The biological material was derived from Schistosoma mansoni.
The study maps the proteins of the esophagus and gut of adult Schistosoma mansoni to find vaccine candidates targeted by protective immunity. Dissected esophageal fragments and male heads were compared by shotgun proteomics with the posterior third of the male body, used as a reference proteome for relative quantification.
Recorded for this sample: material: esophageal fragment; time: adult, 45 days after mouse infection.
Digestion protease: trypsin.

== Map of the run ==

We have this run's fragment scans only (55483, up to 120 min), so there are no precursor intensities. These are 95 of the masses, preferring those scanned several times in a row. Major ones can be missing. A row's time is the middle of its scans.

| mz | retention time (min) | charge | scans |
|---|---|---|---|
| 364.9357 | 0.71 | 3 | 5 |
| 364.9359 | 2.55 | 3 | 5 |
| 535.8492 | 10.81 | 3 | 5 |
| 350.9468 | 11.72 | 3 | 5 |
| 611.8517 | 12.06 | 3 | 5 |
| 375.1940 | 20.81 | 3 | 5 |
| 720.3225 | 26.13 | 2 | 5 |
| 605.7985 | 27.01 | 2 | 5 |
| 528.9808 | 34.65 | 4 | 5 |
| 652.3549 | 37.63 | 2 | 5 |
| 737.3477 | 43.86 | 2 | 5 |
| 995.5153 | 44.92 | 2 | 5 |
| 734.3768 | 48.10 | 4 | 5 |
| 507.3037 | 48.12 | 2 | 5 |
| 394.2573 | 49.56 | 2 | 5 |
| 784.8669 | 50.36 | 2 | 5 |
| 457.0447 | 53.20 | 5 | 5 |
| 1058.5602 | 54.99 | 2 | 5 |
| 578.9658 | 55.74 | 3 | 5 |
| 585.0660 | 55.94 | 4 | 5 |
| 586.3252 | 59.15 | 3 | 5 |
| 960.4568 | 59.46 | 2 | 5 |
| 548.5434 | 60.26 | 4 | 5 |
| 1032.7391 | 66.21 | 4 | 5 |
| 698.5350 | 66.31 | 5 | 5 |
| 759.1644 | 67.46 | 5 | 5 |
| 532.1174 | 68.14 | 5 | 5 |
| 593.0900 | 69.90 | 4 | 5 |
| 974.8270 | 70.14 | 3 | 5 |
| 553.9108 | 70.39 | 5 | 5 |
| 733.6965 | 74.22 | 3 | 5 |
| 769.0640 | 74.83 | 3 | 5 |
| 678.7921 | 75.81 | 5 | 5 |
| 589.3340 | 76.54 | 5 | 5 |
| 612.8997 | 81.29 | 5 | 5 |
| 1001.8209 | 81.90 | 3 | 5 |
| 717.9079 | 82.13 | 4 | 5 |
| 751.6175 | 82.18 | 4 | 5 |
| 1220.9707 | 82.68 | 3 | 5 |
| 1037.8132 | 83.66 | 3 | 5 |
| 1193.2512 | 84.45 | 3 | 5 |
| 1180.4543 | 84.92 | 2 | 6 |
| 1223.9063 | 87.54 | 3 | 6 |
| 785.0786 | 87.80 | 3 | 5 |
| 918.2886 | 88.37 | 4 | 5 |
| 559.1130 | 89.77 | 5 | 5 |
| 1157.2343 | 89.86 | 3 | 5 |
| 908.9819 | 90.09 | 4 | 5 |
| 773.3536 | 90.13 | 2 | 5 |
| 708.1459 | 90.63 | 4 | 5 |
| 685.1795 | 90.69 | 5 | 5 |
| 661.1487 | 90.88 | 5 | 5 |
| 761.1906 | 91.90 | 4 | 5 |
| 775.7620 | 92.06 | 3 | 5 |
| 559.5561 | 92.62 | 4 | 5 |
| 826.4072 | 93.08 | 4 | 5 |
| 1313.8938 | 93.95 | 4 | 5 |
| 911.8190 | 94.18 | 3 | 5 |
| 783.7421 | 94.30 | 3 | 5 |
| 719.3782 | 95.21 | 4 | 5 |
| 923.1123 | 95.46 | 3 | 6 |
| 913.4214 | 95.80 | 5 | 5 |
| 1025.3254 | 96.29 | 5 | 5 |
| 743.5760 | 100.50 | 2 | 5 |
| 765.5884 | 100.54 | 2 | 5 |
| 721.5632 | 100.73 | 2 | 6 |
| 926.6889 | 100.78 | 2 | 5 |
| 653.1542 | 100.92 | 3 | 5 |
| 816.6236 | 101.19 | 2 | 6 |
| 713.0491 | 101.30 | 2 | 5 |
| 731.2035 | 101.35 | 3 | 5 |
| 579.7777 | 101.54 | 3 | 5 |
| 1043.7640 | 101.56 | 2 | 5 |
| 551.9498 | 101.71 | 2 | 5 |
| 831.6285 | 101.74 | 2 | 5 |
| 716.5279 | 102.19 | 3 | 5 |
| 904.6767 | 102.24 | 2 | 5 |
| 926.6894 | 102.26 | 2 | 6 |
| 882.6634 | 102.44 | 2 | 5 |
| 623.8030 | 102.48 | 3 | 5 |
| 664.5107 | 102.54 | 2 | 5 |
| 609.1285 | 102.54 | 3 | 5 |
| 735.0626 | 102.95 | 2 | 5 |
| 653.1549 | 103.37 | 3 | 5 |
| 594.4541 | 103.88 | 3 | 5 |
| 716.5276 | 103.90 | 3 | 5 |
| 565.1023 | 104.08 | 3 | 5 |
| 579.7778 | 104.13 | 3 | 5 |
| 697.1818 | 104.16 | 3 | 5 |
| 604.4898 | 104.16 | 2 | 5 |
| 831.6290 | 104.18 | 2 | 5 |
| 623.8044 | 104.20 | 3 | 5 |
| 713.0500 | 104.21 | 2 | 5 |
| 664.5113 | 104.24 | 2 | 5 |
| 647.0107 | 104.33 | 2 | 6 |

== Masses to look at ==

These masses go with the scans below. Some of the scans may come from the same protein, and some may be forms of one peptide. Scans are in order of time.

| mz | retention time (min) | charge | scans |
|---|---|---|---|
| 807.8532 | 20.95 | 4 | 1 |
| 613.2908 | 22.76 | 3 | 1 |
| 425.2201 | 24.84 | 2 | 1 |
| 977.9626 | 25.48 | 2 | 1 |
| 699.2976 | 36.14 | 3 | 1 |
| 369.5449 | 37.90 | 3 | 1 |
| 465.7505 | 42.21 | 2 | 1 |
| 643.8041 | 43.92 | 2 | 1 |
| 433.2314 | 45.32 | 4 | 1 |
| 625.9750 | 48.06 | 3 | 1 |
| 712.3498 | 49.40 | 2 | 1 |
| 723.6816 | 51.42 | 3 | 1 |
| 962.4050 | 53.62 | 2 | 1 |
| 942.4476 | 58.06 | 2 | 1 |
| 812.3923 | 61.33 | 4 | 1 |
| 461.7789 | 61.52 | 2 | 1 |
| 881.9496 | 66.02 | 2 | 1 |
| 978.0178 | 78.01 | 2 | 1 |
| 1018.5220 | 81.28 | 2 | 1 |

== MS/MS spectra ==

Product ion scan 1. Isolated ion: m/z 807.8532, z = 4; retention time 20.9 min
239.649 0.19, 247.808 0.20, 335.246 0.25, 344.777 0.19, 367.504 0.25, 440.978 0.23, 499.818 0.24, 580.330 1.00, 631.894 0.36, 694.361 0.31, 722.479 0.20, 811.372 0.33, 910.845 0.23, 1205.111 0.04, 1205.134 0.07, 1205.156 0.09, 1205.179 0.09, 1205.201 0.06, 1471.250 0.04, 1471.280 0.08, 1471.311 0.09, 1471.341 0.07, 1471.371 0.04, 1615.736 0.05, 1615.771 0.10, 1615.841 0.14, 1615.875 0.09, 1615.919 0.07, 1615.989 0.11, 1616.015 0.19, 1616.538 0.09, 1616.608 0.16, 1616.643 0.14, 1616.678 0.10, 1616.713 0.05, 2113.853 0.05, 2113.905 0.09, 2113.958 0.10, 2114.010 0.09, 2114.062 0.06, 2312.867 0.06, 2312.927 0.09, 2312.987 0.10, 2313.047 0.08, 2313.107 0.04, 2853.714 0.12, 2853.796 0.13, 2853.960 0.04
ID: unassigned

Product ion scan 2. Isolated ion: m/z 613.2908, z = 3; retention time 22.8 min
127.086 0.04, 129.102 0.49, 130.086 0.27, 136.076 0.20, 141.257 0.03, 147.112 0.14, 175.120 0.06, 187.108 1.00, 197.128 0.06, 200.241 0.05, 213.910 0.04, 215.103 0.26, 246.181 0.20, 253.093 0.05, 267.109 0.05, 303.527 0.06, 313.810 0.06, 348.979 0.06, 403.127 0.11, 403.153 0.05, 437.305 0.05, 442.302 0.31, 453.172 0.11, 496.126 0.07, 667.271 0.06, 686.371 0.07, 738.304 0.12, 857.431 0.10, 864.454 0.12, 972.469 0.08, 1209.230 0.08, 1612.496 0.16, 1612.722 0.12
ID: DVADHEAKN(deam)GNDEPVVK
Chance of being right: 85%
Also possible: anything else (prob. 15%)
Fragment annotation: 129.102: y1-H2O, 130.086: y1-NH3, 147.112: y1, 187.108: a2, 197.128: internal PV, 215.103: b2, 246.181: y2, 253.093: internal DH, 267.109: internal HE, 442.302: y4, 453.172: internal ADHE, 667.271: b6, 686.371: y6, 738.304: b7, 857.431: y8, 972.469: y9

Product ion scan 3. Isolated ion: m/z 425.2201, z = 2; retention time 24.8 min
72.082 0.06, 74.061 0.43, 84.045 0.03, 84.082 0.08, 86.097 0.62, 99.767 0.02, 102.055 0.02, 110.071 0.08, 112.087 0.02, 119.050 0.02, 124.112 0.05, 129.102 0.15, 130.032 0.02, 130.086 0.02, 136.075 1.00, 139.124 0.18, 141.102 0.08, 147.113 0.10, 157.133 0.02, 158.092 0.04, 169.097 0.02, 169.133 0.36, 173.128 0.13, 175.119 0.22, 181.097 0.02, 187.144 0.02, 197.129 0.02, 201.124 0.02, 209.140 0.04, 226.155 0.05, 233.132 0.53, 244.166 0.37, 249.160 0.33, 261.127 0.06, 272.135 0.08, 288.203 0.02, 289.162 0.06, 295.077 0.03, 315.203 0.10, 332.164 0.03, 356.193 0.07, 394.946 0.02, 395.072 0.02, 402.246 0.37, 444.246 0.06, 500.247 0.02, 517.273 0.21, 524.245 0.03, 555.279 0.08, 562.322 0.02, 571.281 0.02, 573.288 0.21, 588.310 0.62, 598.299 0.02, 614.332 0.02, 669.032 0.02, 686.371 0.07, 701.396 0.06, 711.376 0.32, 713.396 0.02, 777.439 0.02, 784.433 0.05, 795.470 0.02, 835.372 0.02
ID: YLEEAPK
Chance of being right: 99%
Also possible: none in contention
Fragment annotation: 84.045: immonium E-H2O, 84.082: immonium K-NH3, 86.097: immonium L/I, 102.055: immonium E, 129.102: y1-H2O, 130.086: y1-NH3, 136.075: immonium Y, 147.113: y1, 226.155: y2-H2O, 244.166: y2, 249.160: a2, 315.203: y3, 444.246: y4, 555.279: y5-H2O, 573.288: y5, 686.371: y6
Probable co-eluting peptide: M(ox)IADINR/2 at m/z 424.72, with 175.119: y1, 261.127: b2, 289.162: y2, 332.164: b3, 402.246: y3, 517.273: y4, 588.310: y5, 701.396: y6

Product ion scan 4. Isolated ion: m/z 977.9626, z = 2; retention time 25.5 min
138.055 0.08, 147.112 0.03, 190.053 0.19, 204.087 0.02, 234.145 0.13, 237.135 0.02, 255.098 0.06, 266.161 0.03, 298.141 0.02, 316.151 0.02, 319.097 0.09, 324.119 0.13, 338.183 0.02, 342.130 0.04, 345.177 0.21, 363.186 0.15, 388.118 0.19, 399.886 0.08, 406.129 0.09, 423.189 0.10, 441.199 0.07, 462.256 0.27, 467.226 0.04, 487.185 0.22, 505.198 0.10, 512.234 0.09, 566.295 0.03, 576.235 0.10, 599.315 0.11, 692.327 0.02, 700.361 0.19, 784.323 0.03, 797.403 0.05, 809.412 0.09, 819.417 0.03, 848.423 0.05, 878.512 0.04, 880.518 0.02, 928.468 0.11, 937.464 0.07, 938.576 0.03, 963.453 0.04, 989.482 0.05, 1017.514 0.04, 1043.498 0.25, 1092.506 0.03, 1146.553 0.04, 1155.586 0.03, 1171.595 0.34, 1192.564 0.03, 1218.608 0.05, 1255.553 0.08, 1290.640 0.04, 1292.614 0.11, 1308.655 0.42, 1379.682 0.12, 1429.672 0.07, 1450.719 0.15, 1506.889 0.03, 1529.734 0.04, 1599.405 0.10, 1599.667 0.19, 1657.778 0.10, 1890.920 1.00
ID: (ac)-M(ox)ESVAAHKDEVTHVESK
Chance of being right: 99%
Also possible: none in contention
Fragment annotation: 147.112: y1, 190.053: b1, 234.145: y2, 237.135: internal HV, 255.098: b2-CH4SO, 266.161: internal HK, 298.141: internal ESV-H2O, 316.151: internal ESV, 319.097: b2, 338.183: internal VTH, 342.130: b3-CH4SO, 345.177: y3-H2O, 363.186: y3, 388.118: b3-H2O, 406.129: b3, 441.199: b4-CH4SO, 462.256: y4, 467.226: internal EVTH, 487.185: b4-H2O, 505.198: b4, 512.234: b5-CH4SO, 576.235: b5, 599.315: y5, 700.361: y6, 784.323: b7, 848.423: b8-CH4SO, 928.468: y8, 963.453: b9-CH4SO, 1043.498: y9, 1171.595: y10, 1255.553: b11, 1290.640: y11-H2O, 1292.614: b12-CH4SO, 1308.655: y11, 1379.682: y12, 1429.672: b13-CH4SO, 1450.719: y13, 1657.778: b15-CH4SO

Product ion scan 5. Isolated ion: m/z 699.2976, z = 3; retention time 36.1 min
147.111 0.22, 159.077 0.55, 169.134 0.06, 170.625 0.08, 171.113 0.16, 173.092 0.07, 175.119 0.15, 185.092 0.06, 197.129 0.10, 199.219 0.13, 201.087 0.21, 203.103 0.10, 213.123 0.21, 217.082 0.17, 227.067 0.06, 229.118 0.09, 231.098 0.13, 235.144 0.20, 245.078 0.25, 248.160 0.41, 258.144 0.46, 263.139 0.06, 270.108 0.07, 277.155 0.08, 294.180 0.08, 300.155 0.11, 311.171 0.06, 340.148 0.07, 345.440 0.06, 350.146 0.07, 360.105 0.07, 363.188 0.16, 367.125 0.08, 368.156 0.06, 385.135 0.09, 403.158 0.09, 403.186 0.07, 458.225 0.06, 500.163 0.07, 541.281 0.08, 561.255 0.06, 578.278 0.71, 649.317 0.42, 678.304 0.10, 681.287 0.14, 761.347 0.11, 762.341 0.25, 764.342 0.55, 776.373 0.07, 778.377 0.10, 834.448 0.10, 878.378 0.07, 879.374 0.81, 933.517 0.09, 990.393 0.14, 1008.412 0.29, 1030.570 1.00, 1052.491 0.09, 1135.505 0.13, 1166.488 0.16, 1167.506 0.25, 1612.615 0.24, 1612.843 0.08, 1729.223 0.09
ID: SAVAELDEDGTEDDASQDTK
Chance of being right: 99%
Also possible: none in contention
Fragment annotation: 147.111: y1, 159.077: b2, 171.113: internal AV, 173.092: y3-H2O²⁺, 201.087: internal AE, 203.103: internal TE-CO, 217.082: internal DT, 227.067: internal DE-H2O, 229.118: internal LD, 231.098: internal TE, 245.078: internal DE, 248.160: y2, 258.144: b3, 300.155: internal VAE, 311.171: b4-H2O, 360.105: internal DED, 363.188: y3, 458.225: b5, 561.255: y5-NH3, 578.278: y5, 649.317: y6, 764.342: y7, 879.374: y8, 990.393: y9-H2O, 1008.412: y9, 1166.488: y11

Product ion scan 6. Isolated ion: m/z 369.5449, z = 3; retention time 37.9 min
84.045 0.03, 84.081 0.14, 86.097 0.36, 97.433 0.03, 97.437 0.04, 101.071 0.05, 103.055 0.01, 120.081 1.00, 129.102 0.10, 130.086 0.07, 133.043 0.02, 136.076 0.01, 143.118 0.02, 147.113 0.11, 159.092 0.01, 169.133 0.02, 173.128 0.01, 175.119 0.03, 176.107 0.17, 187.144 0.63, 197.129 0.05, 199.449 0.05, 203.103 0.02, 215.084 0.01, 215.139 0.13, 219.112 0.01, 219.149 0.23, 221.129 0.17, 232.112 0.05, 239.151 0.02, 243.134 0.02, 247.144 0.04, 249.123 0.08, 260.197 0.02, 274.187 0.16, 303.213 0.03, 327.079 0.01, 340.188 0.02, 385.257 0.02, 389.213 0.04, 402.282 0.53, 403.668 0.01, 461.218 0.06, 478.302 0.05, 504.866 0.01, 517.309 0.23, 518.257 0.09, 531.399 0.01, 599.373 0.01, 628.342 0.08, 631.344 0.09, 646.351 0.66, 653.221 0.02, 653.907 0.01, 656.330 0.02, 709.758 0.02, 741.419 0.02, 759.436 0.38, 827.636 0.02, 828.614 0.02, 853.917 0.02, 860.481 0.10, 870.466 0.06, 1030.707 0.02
ID: VFTLEDVRK
Chance of being right: 99%
Also possible: none in contention
Fragment annotation: 84.045: immonium E-H2O, 84.081: immonium K-NH3, 86.097: immonium L/I, 120.081: immonium F, 129.102: y1-H2O, 130.086: y1-NH3, 147.113: y1, 187.144: internal TL-CO, 197.129: internal TL-H2O, 215.139: internal TL, 219.149: a2, 221.129: internal FT-CO, 243.134: internal LE, 247.144: b2, 249.123: internal FT, 303.213: y2, 385.257: y3-NH3, 402.282: y3, 517.309: y4, 628.342: y5-H2O, 646.351: y5, 741.419: y6-H2O, 759.436: y6, 860.481: y7

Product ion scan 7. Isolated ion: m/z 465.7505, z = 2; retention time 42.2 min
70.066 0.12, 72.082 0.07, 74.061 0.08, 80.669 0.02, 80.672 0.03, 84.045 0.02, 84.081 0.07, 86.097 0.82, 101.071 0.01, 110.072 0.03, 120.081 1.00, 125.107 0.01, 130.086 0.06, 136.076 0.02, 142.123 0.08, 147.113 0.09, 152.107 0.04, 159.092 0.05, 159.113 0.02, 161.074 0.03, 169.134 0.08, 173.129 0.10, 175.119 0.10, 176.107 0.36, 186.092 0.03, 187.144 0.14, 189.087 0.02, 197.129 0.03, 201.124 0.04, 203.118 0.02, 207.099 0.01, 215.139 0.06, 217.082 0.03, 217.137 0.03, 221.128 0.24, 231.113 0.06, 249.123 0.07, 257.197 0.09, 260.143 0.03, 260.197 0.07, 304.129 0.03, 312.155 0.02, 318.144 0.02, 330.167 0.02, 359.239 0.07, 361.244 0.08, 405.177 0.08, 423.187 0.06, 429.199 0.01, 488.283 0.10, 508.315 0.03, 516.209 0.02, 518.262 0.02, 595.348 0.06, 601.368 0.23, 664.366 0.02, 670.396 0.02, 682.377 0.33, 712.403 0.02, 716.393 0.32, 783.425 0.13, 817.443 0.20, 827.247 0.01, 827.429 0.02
ID: FTSSFTLK
Chance of being right: 99%
Also possible: none in contention
Fragment annotation: 74.061: immonium T, 84.081: immonium K-NH3, 86.097: immonium L/I, 120.081: immonium F, 130.086: y1-NH3, 147.113: y1, 189.087: internal TS, 221.128: a2, 231.113: b2-H2O, 249.123: b2, 260.197: y2, 318.144: b3-H2O, 361.244: y3, 405.177: b4-H2O, 423.187: b4, 508.315: y4, 595.348: y5, 664.366: y6-H2O, 682.377: y6, 783.425: y7
Probable co-eluting peptide: LTDLEALR/2 at m/z 465.77, with 175.119: y1, 215.139: b2, 330.167: b3, 359.239: y3, 488.283: y4, 601.368: y5, 716.393: y6, 817.443: y7

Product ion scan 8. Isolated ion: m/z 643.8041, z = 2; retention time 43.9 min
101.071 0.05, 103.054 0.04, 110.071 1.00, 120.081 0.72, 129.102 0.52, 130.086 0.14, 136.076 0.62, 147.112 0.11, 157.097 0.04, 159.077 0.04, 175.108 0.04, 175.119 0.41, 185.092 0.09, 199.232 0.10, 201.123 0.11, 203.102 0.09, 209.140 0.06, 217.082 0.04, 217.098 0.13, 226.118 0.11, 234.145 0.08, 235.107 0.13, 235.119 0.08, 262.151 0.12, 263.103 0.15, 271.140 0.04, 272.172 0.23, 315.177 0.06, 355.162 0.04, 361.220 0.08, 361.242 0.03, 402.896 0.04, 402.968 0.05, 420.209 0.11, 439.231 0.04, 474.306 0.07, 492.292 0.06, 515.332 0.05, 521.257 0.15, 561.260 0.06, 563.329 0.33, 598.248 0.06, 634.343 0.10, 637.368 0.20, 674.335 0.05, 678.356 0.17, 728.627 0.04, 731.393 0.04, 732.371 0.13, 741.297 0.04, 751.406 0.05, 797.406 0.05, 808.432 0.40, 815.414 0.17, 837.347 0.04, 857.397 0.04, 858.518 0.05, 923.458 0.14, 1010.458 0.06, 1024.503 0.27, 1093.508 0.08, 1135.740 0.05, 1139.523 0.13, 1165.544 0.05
ID: FDTDGNYLVSR
Chance of being right: 99%
Also possible: none in contention
Fragment annotation: 120.081: immonium F, 136.076: immonium Y, 175.119: y1, 235.107: a2, 262.151: y2, 263.103: b2, 361.220: y3, 474.306: y4, 561.260: y10-H2O²⁺, 637.368: y5, 751.406: y6, 808.432: y7, 923.458: y8, 1024.503: y9, 1139.523: y10

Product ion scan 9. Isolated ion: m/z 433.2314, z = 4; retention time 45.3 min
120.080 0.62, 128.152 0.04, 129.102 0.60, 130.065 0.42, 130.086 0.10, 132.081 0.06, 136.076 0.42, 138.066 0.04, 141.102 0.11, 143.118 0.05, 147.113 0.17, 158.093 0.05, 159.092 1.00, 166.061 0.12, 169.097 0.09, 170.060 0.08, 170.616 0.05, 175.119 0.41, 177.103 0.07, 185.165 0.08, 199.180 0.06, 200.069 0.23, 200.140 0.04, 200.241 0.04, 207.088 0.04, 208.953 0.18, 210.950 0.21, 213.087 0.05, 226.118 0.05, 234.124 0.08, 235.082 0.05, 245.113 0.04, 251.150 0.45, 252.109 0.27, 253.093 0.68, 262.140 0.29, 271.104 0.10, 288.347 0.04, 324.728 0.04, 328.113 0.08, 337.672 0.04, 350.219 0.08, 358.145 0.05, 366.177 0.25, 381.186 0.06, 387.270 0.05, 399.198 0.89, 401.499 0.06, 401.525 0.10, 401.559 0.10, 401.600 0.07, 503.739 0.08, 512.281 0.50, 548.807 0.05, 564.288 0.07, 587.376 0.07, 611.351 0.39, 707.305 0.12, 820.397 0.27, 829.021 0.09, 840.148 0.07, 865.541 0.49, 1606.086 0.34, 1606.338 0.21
ID: HNKPDDLWIVIHDK
Chance of being right: 99%
Also possible: none in contention
Fragment annotation: 129.102: y1-H2O, 130.086: y1-NH3, 147.113: y1, 159.092: immonium W, 235.082: b2-NH3, 245.113: y2-NH3, 252.109: b2, 262.140: y2, 328.113: internal PDD, 350.219: internal VIH, 366.177: internal IHD, 381.186: y3-H2O, 399.198: y3, 503.739: b8²⁺, 512.281: y4, 611.351: y5, 707.305: b6, 820.397: b7

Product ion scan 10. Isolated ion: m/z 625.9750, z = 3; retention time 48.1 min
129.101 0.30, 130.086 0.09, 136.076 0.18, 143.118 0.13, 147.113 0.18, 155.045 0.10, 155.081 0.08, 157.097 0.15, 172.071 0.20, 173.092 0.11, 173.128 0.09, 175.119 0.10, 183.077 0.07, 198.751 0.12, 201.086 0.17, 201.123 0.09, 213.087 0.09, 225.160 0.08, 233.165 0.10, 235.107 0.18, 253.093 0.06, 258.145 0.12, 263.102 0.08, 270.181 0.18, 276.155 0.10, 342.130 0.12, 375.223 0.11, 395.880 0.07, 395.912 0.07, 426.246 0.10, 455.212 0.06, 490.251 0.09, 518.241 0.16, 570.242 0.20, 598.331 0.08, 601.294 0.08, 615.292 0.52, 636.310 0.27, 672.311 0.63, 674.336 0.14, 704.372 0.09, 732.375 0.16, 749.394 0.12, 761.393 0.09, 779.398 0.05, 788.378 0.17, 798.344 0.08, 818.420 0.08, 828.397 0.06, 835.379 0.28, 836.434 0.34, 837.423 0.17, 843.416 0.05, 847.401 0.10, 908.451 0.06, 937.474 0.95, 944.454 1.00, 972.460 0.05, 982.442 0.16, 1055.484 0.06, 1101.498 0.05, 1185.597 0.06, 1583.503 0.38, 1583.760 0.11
ID: NGGPLDHLQPDEIDVEK
Chance of being right: 99%
Also possible: none in contention
Fragment annotation: 129.101: y1-H2O, 130.086: y1-NH3, 147.113: y1, 155.045: b2-NH3, 172.071: b2, 258.145: y2-H2O, 276.155: y2, 342.130: internal PDE, 375.223: y3, 455.212: internal PDEI, 490.251: y4, 570.242: internal PDEID, 704.372: internal PLDHLQ, 732.375: y6, 847.401: y7, 944.454: y8, 1055.484: y9-NH3, 1185.597: y10
Probable co-eluting peptide: GVLFYGPPGC(cam)GK/2 at m/z 626.31, with 157.097: b2, 270.181: b3, 518.241: y5, 615.292: y6, 672.311: y7, 835.379: y8, 982.442: y9

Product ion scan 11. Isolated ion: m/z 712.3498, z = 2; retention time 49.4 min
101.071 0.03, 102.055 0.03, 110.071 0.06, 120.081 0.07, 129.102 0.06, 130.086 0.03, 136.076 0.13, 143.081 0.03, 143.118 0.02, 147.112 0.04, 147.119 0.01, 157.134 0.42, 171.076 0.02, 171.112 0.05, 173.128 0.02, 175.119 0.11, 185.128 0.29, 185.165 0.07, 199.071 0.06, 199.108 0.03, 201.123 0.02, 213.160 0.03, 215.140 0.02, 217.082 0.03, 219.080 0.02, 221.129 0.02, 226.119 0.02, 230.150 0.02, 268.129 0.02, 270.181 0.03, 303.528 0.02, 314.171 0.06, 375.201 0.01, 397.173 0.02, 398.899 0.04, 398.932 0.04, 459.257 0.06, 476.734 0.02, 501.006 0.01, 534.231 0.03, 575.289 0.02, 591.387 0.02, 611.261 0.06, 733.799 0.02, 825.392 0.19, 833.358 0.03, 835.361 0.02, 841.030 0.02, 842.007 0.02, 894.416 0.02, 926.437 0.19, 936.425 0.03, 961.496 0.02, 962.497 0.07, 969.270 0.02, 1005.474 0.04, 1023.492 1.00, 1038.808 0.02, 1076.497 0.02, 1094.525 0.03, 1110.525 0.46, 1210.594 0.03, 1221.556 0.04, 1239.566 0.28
ID: ALESPTLTC(cam)FER
Chance of being right: 99%
Also possible: none in contention
Fragment annotation: 102.055: immonium E, 120.081: immonium F, 157.134: a2, 171.112: internal PT-CO, 175.119: y1, 185.128: b2, 199.071: internal ES-H2O, 199.108: internal PT, 215.140: internal TL, 217.082: internal ES, 314.171: b3, 611.261: y4, 825.392: y6, 926.437: y7, 1005.474: y8-H2O, 1023.492: y8, 1110.525: y9, 1221.556: y10-H2O, 1239.566: y10

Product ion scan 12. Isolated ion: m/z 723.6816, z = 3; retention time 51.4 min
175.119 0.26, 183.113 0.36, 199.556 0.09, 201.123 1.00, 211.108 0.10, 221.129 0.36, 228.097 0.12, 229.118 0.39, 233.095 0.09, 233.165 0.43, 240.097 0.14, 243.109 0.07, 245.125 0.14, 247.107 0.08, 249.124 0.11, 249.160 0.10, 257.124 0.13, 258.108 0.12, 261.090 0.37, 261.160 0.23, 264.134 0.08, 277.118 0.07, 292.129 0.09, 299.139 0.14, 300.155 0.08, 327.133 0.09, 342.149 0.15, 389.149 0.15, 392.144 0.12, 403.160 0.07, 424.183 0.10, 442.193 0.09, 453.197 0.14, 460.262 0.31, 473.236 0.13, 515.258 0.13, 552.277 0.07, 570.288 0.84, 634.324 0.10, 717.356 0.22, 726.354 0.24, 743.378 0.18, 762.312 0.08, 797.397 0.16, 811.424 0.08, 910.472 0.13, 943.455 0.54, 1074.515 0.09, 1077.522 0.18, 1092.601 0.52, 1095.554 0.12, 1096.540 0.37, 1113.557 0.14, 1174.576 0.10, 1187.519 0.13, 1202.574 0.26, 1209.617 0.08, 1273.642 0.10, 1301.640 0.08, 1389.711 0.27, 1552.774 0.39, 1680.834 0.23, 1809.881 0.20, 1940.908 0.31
ID: EVMEQYYIGEIAPADRER
Chance of being right: 99%
Also possible: none in contention
Fragment annotation: 175.119: y1, 201.123: a2, 211.108: b2-H2O, 229.118: b2, 300.155: internal IGE, 342.149: b3-H2O, 389.149: internal MEQ, 460.262: y3, 726.354: y6-NH3, 743.378: y6, 762.312: b6-H2O, 797.397: y7-NH3, 910.472: y8-NH3, 1095.554: y10-H2O, 1096.540: y10-NH3, 1113.557: y10, 1209.617: y11-NH3, 1389.711: y12, 1552.774: y13, 1680.834: y14, 1809.881: y15, 1940.908: y16
Probable co-eluting peptide: LFEDPEFPPNDK/2 at m/z 724.34, with 261.160: b2, 473.236: y4, 570.288: y5, 717.356: y6, 943.455: y8, 1187.519: y10

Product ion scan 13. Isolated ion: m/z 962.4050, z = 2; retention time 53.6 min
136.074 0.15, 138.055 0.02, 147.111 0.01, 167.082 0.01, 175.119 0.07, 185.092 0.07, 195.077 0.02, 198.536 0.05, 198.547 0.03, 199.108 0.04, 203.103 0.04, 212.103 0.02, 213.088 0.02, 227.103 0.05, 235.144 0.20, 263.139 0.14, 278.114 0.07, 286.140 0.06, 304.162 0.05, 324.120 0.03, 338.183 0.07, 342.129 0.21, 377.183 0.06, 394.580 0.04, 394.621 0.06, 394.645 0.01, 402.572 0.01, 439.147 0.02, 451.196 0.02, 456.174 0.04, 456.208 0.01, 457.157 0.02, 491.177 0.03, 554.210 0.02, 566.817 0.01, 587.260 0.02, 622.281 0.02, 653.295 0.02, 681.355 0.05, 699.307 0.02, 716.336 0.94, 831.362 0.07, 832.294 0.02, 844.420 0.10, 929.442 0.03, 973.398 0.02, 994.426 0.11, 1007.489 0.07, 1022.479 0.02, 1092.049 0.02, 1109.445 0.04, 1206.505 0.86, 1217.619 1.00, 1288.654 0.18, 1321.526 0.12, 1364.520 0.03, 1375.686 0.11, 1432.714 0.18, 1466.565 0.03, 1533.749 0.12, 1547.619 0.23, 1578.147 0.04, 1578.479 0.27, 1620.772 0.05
ID: VYNPEDPDYDPWEER
Chance of being right: 99%
Also possible: none in contention
Fragment annotation: 136.074: immonium Y, 175.119: y1, 185.092: internal DP-CO, 199.108: internal PE-CO, 212.103: internal NP, 213.088: internal DP, 227.103: internal PE, 235.144: a2, 263.139: b2, 278.114: internal YN, 304.162: y2, 324.120: internal PED-H2O, 342.129: internal PED, 377.183: b3, 456.174: internal NPED, 457.157: internal EDPD, 491.177: internal DPDY, 554.210: internal PEDPD, 699.307: y5-NH3, 716.336: y5, 831.362: y6, 994.426: y7, 1109.445: y8, 1206.505: y9, 1321.526: y10, 1547.619: y12
Probable co-eluting peptide: TTTSTGSAPLYYTIEYR/2 at m/z 962.47, with 203.103: b2, 338.183: y2, 681.355: y5, 844.420: y6, 1007.489: y7, 1217.619: y9, 1288.654: y10, 1375.686: y11, 1432.714: y12, 1533.749: y13

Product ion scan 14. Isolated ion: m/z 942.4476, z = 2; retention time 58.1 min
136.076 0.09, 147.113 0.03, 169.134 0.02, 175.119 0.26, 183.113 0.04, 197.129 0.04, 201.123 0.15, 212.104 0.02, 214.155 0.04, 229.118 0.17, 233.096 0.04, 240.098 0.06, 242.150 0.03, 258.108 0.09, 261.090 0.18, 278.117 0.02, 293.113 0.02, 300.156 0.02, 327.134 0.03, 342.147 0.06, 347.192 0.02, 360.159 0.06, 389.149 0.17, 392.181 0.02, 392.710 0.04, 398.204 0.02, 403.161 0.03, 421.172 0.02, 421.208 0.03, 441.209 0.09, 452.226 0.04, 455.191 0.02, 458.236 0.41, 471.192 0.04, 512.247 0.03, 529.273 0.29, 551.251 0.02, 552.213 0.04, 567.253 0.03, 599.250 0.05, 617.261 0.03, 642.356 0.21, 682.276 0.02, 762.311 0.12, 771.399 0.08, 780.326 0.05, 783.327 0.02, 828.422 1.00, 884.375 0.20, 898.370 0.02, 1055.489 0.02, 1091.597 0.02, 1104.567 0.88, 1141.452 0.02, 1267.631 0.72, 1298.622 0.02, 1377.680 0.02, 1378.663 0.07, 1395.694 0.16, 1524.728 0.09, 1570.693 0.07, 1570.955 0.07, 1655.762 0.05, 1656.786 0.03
Relative to scan 12, this peptide measures about 285.14 Da lighter. Recurring here: scan 12's b2 and y1. Shifted by that mass: scan 12's y6 to 458.236 (y4 here), y10 to 828.422 (y8 here), y12 to 1104.567 (y10 here), y13 to 1267.631 (y11 here), y14 to 1395.694 (y12 here).
ID: EVMEQYYIGEIAPADR
Chance of being right: 99%
Also possible: none in contention
Fragment annotation: 136.076: immonium Y, 175.119: y1, 201.123: a2, 229.118: b2, 233.096: internal ME-CO, 240.098: internal EQ-H2O, 258.108: internal EQ, 261.090: internal ME, 300.156: internal IGE, 327.134: internal YY, 342.147: b3-H2O, 360.159: b3, 389.149: internal MEQ, 403.161: internal EQY-H2O, 421.172: internal EQY, 441.209: y4-NH3, 455.191: internal QYY, 458.236: y4, 471.192: b4-H2O, 512.247: y5-NH3, 529.273: y5, 552.213: internal MEQY, 599.250: b5-H2O, 617.261: b5, 642.356: y6, 762.311: b6-H2O, 771.399: y7, 780.326: b6, 828.422: y8, 1104.567: y10, 1267.631: y11, 1377.680: y12-H2O, 1378.663: y12-NH3, 1395.694: y12, 1524.728: y13, 1655.762: y14

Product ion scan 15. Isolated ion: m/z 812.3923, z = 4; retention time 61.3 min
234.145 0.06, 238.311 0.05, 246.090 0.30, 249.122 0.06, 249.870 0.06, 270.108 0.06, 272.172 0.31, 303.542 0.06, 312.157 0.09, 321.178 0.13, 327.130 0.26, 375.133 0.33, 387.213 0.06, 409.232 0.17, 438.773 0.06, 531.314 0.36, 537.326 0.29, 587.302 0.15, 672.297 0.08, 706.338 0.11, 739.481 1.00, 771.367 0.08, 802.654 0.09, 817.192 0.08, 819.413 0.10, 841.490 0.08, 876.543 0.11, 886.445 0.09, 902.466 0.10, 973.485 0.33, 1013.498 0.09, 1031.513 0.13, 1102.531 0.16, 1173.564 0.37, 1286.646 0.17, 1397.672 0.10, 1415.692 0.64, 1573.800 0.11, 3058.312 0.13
ID: SITGNSAESITPDNPTFVELAESYADKHPR
Chance of being right: 90%
Also possible: none in contention
Fragment annotation: 272.172: y2, 327.130: internal PDN, 409.232: y3, 537.326: y4, 672.297: internal PDNPTF, 973.485: y8, 1102.531: y9, 1173.564: y10, 1286.646: y11, 1397.672: y12-H2O, 1415.692: y12

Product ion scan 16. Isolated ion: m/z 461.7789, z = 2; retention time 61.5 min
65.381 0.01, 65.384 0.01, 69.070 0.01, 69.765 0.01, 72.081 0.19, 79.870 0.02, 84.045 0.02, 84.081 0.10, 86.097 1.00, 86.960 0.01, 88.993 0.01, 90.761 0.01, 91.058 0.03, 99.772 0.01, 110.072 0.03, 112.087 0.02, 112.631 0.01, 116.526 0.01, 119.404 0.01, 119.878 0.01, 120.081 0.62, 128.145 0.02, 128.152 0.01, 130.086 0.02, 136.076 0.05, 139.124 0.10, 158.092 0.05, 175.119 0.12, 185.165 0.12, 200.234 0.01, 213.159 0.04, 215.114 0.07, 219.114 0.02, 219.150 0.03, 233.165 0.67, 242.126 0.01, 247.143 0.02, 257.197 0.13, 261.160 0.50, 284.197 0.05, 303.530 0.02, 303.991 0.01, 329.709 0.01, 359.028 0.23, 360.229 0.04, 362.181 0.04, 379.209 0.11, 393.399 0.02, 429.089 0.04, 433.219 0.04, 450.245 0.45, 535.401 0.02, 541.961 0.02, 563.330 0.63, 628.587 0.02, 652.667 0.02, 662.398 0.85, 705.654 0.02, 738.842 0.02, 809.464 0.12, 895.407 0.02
ID: LFVIAFGR
Chance of being right: 99%
Also possible: none in contention
Fragment annotation: 72.081: immonium V, 86.097: immonium L/I, 112.087: immonium R-NH3, 120.081: immonium F, 158.092: y1-NH3, 175.119: y1, 185.165: internal VI-CO, 213.159: internal VI, 215.114: y2-NH3, 219.114: internal AF, 219.150: internal FV-CO, 233.165: a2, 247.143: internal FV, 261.160: b2, 284.197: internal VIA, 360.229: b3, 362.181: y3-NH3, 379.209: y3, 433.219: y4-NH3, 450.245: y4, 563.330: y5, 662.398: y6, 809.464: y7

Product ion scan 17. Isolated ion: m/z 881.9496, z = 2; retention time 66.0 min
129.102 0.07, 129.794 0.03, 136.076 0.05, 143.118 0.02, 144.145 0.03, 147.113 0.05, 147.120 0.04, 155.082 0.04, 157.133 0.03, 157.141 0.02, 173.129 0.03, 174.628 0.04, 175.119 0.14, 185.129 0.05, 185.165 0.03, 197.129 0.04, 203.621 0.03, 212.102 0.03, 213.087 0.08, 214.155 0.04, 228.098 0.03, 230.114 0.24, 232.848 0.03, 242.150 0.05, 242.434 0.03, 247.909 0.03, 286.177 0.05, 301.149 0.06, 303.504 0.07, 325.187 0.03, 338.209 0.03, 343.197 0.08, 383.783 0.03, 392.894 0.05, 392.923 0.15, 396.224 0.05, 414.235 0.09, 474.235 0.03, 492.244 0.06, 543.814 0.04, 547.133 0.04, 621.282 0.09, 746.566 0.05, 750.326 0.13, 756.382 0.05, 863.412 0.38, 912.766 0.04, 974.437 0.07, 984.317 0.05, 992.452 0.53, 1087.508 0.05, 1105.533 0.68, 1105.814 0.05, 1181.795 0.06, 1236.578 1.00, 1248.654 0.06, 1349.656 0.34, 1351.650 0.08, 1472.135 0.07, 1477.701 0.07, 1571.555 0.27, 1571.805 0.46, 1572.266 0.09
ID: LATQLMLELEETSER
Chance of being right: 99%
Also possible: none in contention
Fragment annotation: 157.133: a2, 175.119: y1, 185.129: b2, 212.102: internal TQ-H2O, 214.155: internal QL-CO, 230.114: internal TQ, 242.150: internal QL, 286.177: b3, 301.149: internal ATQ, 325.187: internal TQL-H2O, 343.197: internal TQL, 396.224: b4-H2O, 414.235: b4, 474.235: y4-H2O, 492.244: y4, 621.282: y5, 750.326: y6, 863.412: y7, 974.437: y8-H2O, 992.452: y8, 1105.533: y9, 1236.578: y10, 1349.656: y11, 1477.701: y12

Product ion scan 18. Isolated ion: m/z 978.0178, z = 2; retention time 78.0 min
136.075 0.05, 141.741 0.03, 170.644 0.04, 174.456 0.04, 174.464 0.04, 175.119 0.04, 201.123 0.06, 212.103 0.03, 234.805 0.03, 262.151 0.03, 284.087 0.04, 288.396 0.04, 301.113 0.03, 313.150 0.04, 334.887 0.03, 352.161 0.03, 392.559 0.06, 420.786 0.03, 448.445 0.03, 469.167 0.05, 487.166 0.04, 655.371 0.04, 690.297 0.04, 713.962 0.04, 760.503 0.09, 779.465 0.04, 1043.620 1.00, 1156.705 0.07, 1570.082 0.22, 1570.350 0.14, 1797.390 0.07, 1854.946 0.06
ID: EGDQGPNTIPADIVFILR
Chance of being right: 60%
Also possible: anything else (prob. 40%)
Fragment annotation: 175.119: y1, 212.103: internal PN, 284.087: b3-H2O, 301.113: internal GDQ, 313.150: internal PNT, 469.167: b5-H2O, 760.503: y6, 1043.620: y9, 1156.705: y10

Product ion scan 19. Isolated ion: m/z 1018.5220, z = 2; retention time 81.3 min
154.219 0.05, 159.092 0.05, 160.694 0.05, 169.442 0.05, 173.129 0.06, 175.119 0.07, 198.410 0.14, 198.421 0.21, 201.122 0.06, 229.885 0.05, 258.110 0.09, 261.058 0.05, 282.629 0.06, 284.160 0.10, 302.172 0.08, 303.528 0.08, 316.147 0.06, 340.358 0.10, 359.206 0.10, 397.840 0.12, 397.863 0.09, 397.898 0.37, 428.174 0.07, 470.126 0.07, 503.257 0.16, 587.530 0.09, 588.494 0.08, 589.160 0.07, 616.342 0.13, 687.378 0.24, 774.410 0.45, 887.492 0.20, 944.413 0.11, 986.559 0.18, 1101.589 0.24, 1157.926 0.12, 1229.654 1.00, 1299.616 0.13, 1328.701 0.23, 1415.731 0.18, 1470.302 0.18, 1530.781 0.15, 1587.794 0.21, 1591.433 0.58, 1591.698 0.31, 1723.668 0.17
ID: SLTFGDSVQDVLSALGSPSR
Chance of being right: 99%
Also possible: none in contention
Fragment annotation: 173.129: a2, 175.119: y1, 201.122: b2, 284.160: b3-H2O, 302.172: b3, 359.206: y3, 503.257: y5, 616.342: y6, 687.378: y7, 774.410: y8, 887.492: y9, 986.559: y10, 1101.589: y11, 1229.654: y12, 1328.701: y13, 1415.731: y14, 1530.781: y15, 1587.794: y16

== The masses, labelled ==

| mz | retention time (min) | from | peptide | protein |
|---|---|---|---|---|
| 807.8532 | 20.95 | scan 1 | unassigned | - |
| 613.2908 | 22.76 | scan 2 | DVADHEAKN(deam)GNDEPVVK | Putative prothymosin alpha-B (A0A3Q0KEN6) |
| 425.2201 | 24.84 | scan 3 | YLEEAPK | Putative nucleobindin (A0A3Q0KNY1) |
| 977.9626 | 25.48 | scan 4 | (ac)-M(ox)ESVAAHKDEVTHVESK | Putative prothymosin alpha-B (A0A3Q0KEN6) |
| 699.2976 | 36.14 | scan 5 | SAVAELDEDGTEDDASQDTK | Putative prothymosin alpha-B (A0A3Q0KEN6) |
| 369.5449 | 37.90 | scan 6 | VFTLEDVRK | Large ribosomal subunit protein mL37 (A0A5K4F7G6) |
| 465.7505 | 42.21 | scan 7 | FTSSFTLK | Large ribosomal subunit protein mL37 (A0A5K4F7G6) |
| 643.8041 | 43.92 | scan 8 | FDTDGNYLVSR | Putative nucleobindin (A0A3Q0KNY1) |
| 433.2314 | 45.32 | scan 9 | HNKPDDLWIVIHDK | Large ribosomal subunit protein mL37 (A0A5K4F7G6) |
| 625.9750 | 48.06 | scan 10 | NGGPLDHLQPDEIDVEK | Carboxypeptidase N catalytic chain (A0A3Q0KU19) |
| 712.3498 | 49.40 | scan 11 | ALESPTLTC(cam)FER | N-alpha-acetyltransferase 20 (G4V8W8) |
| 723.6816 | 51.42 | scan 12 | EVMEQYYIGEIAPADRER | Large ribosomal subunit protein mL37 (A0A5K4F7G6) |
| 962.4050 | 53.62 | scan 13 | VYNPEDPDYDPWEER | Putative nucleobindin (A0A3Q0KNY1) |
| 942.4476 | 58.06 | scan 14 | EVMEQYYIGEIAPADR | Large ribosomal subunit protein mL37 (A0A5K4F7G6) |
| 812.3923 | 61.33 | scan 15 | SITGNSAESITPDNPTFVELAESYADKHPR | Carboxypeptidase N catalytic chain (A0A3Q0KU19) |
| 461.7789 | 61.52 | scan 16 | LFVIAFGR | Carboxypeptidase N catalytic chain (A0A3Q0KU19) |
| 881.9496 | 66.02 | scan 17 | LATQLMLELEETSER | N-alpha-acetyltransferase 20 (G4V8W8) |
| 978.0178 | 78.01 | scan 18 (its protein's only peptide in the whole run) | EGDQGPNTIPADIVFILR (uncertain) | Putative dnaj homolog subfamily B member 4 (A0A3Q0KK22), if the peptide is right (rests on one peptide) |
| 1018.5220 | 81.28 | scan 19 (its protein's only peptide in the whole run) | SLTFGDSVQDVLSALGSPSR | UPF0183 protein C16orf70 homolog (A0A5K4FC62) (rests on one peptide) |

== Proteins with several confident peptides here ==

- Scans 2, 4 and 5: 3 peptides of Putative prothymosin alpha-B (A0A3Q0KEN6). These scans cover residues 1-17, 30-46 and 68-87 of its 138 residues.
- Scans 3, 8 and 13: 3 peptides of Putative nucleobindin (A0A3Q0KNY1). These scans cover residues 66-72, 269-283 and 297-307 of its 369 residues.
- Scans 6, 7, 9, 12 and 14: 5 peptides of Large ribosomal subunit protein mL37 (A0A5K4F7G6). These scans cover residues 7-29, 70-87 and 91-98 of its 629 residues.
- Scans 10, 15 and 16: 3 peptides of Carboxypeptidase N catalytic chain (A0A3Q0KU19). These scans cover residues 65-72, 178-194 and 231-260 of its 492 residues.
- Scans 11 and 17: 2 peptides of N-alpha-acetyltransferase 20 (G4V8W8). These scans cover residues 45-56 and 120-134 of its 210 residues.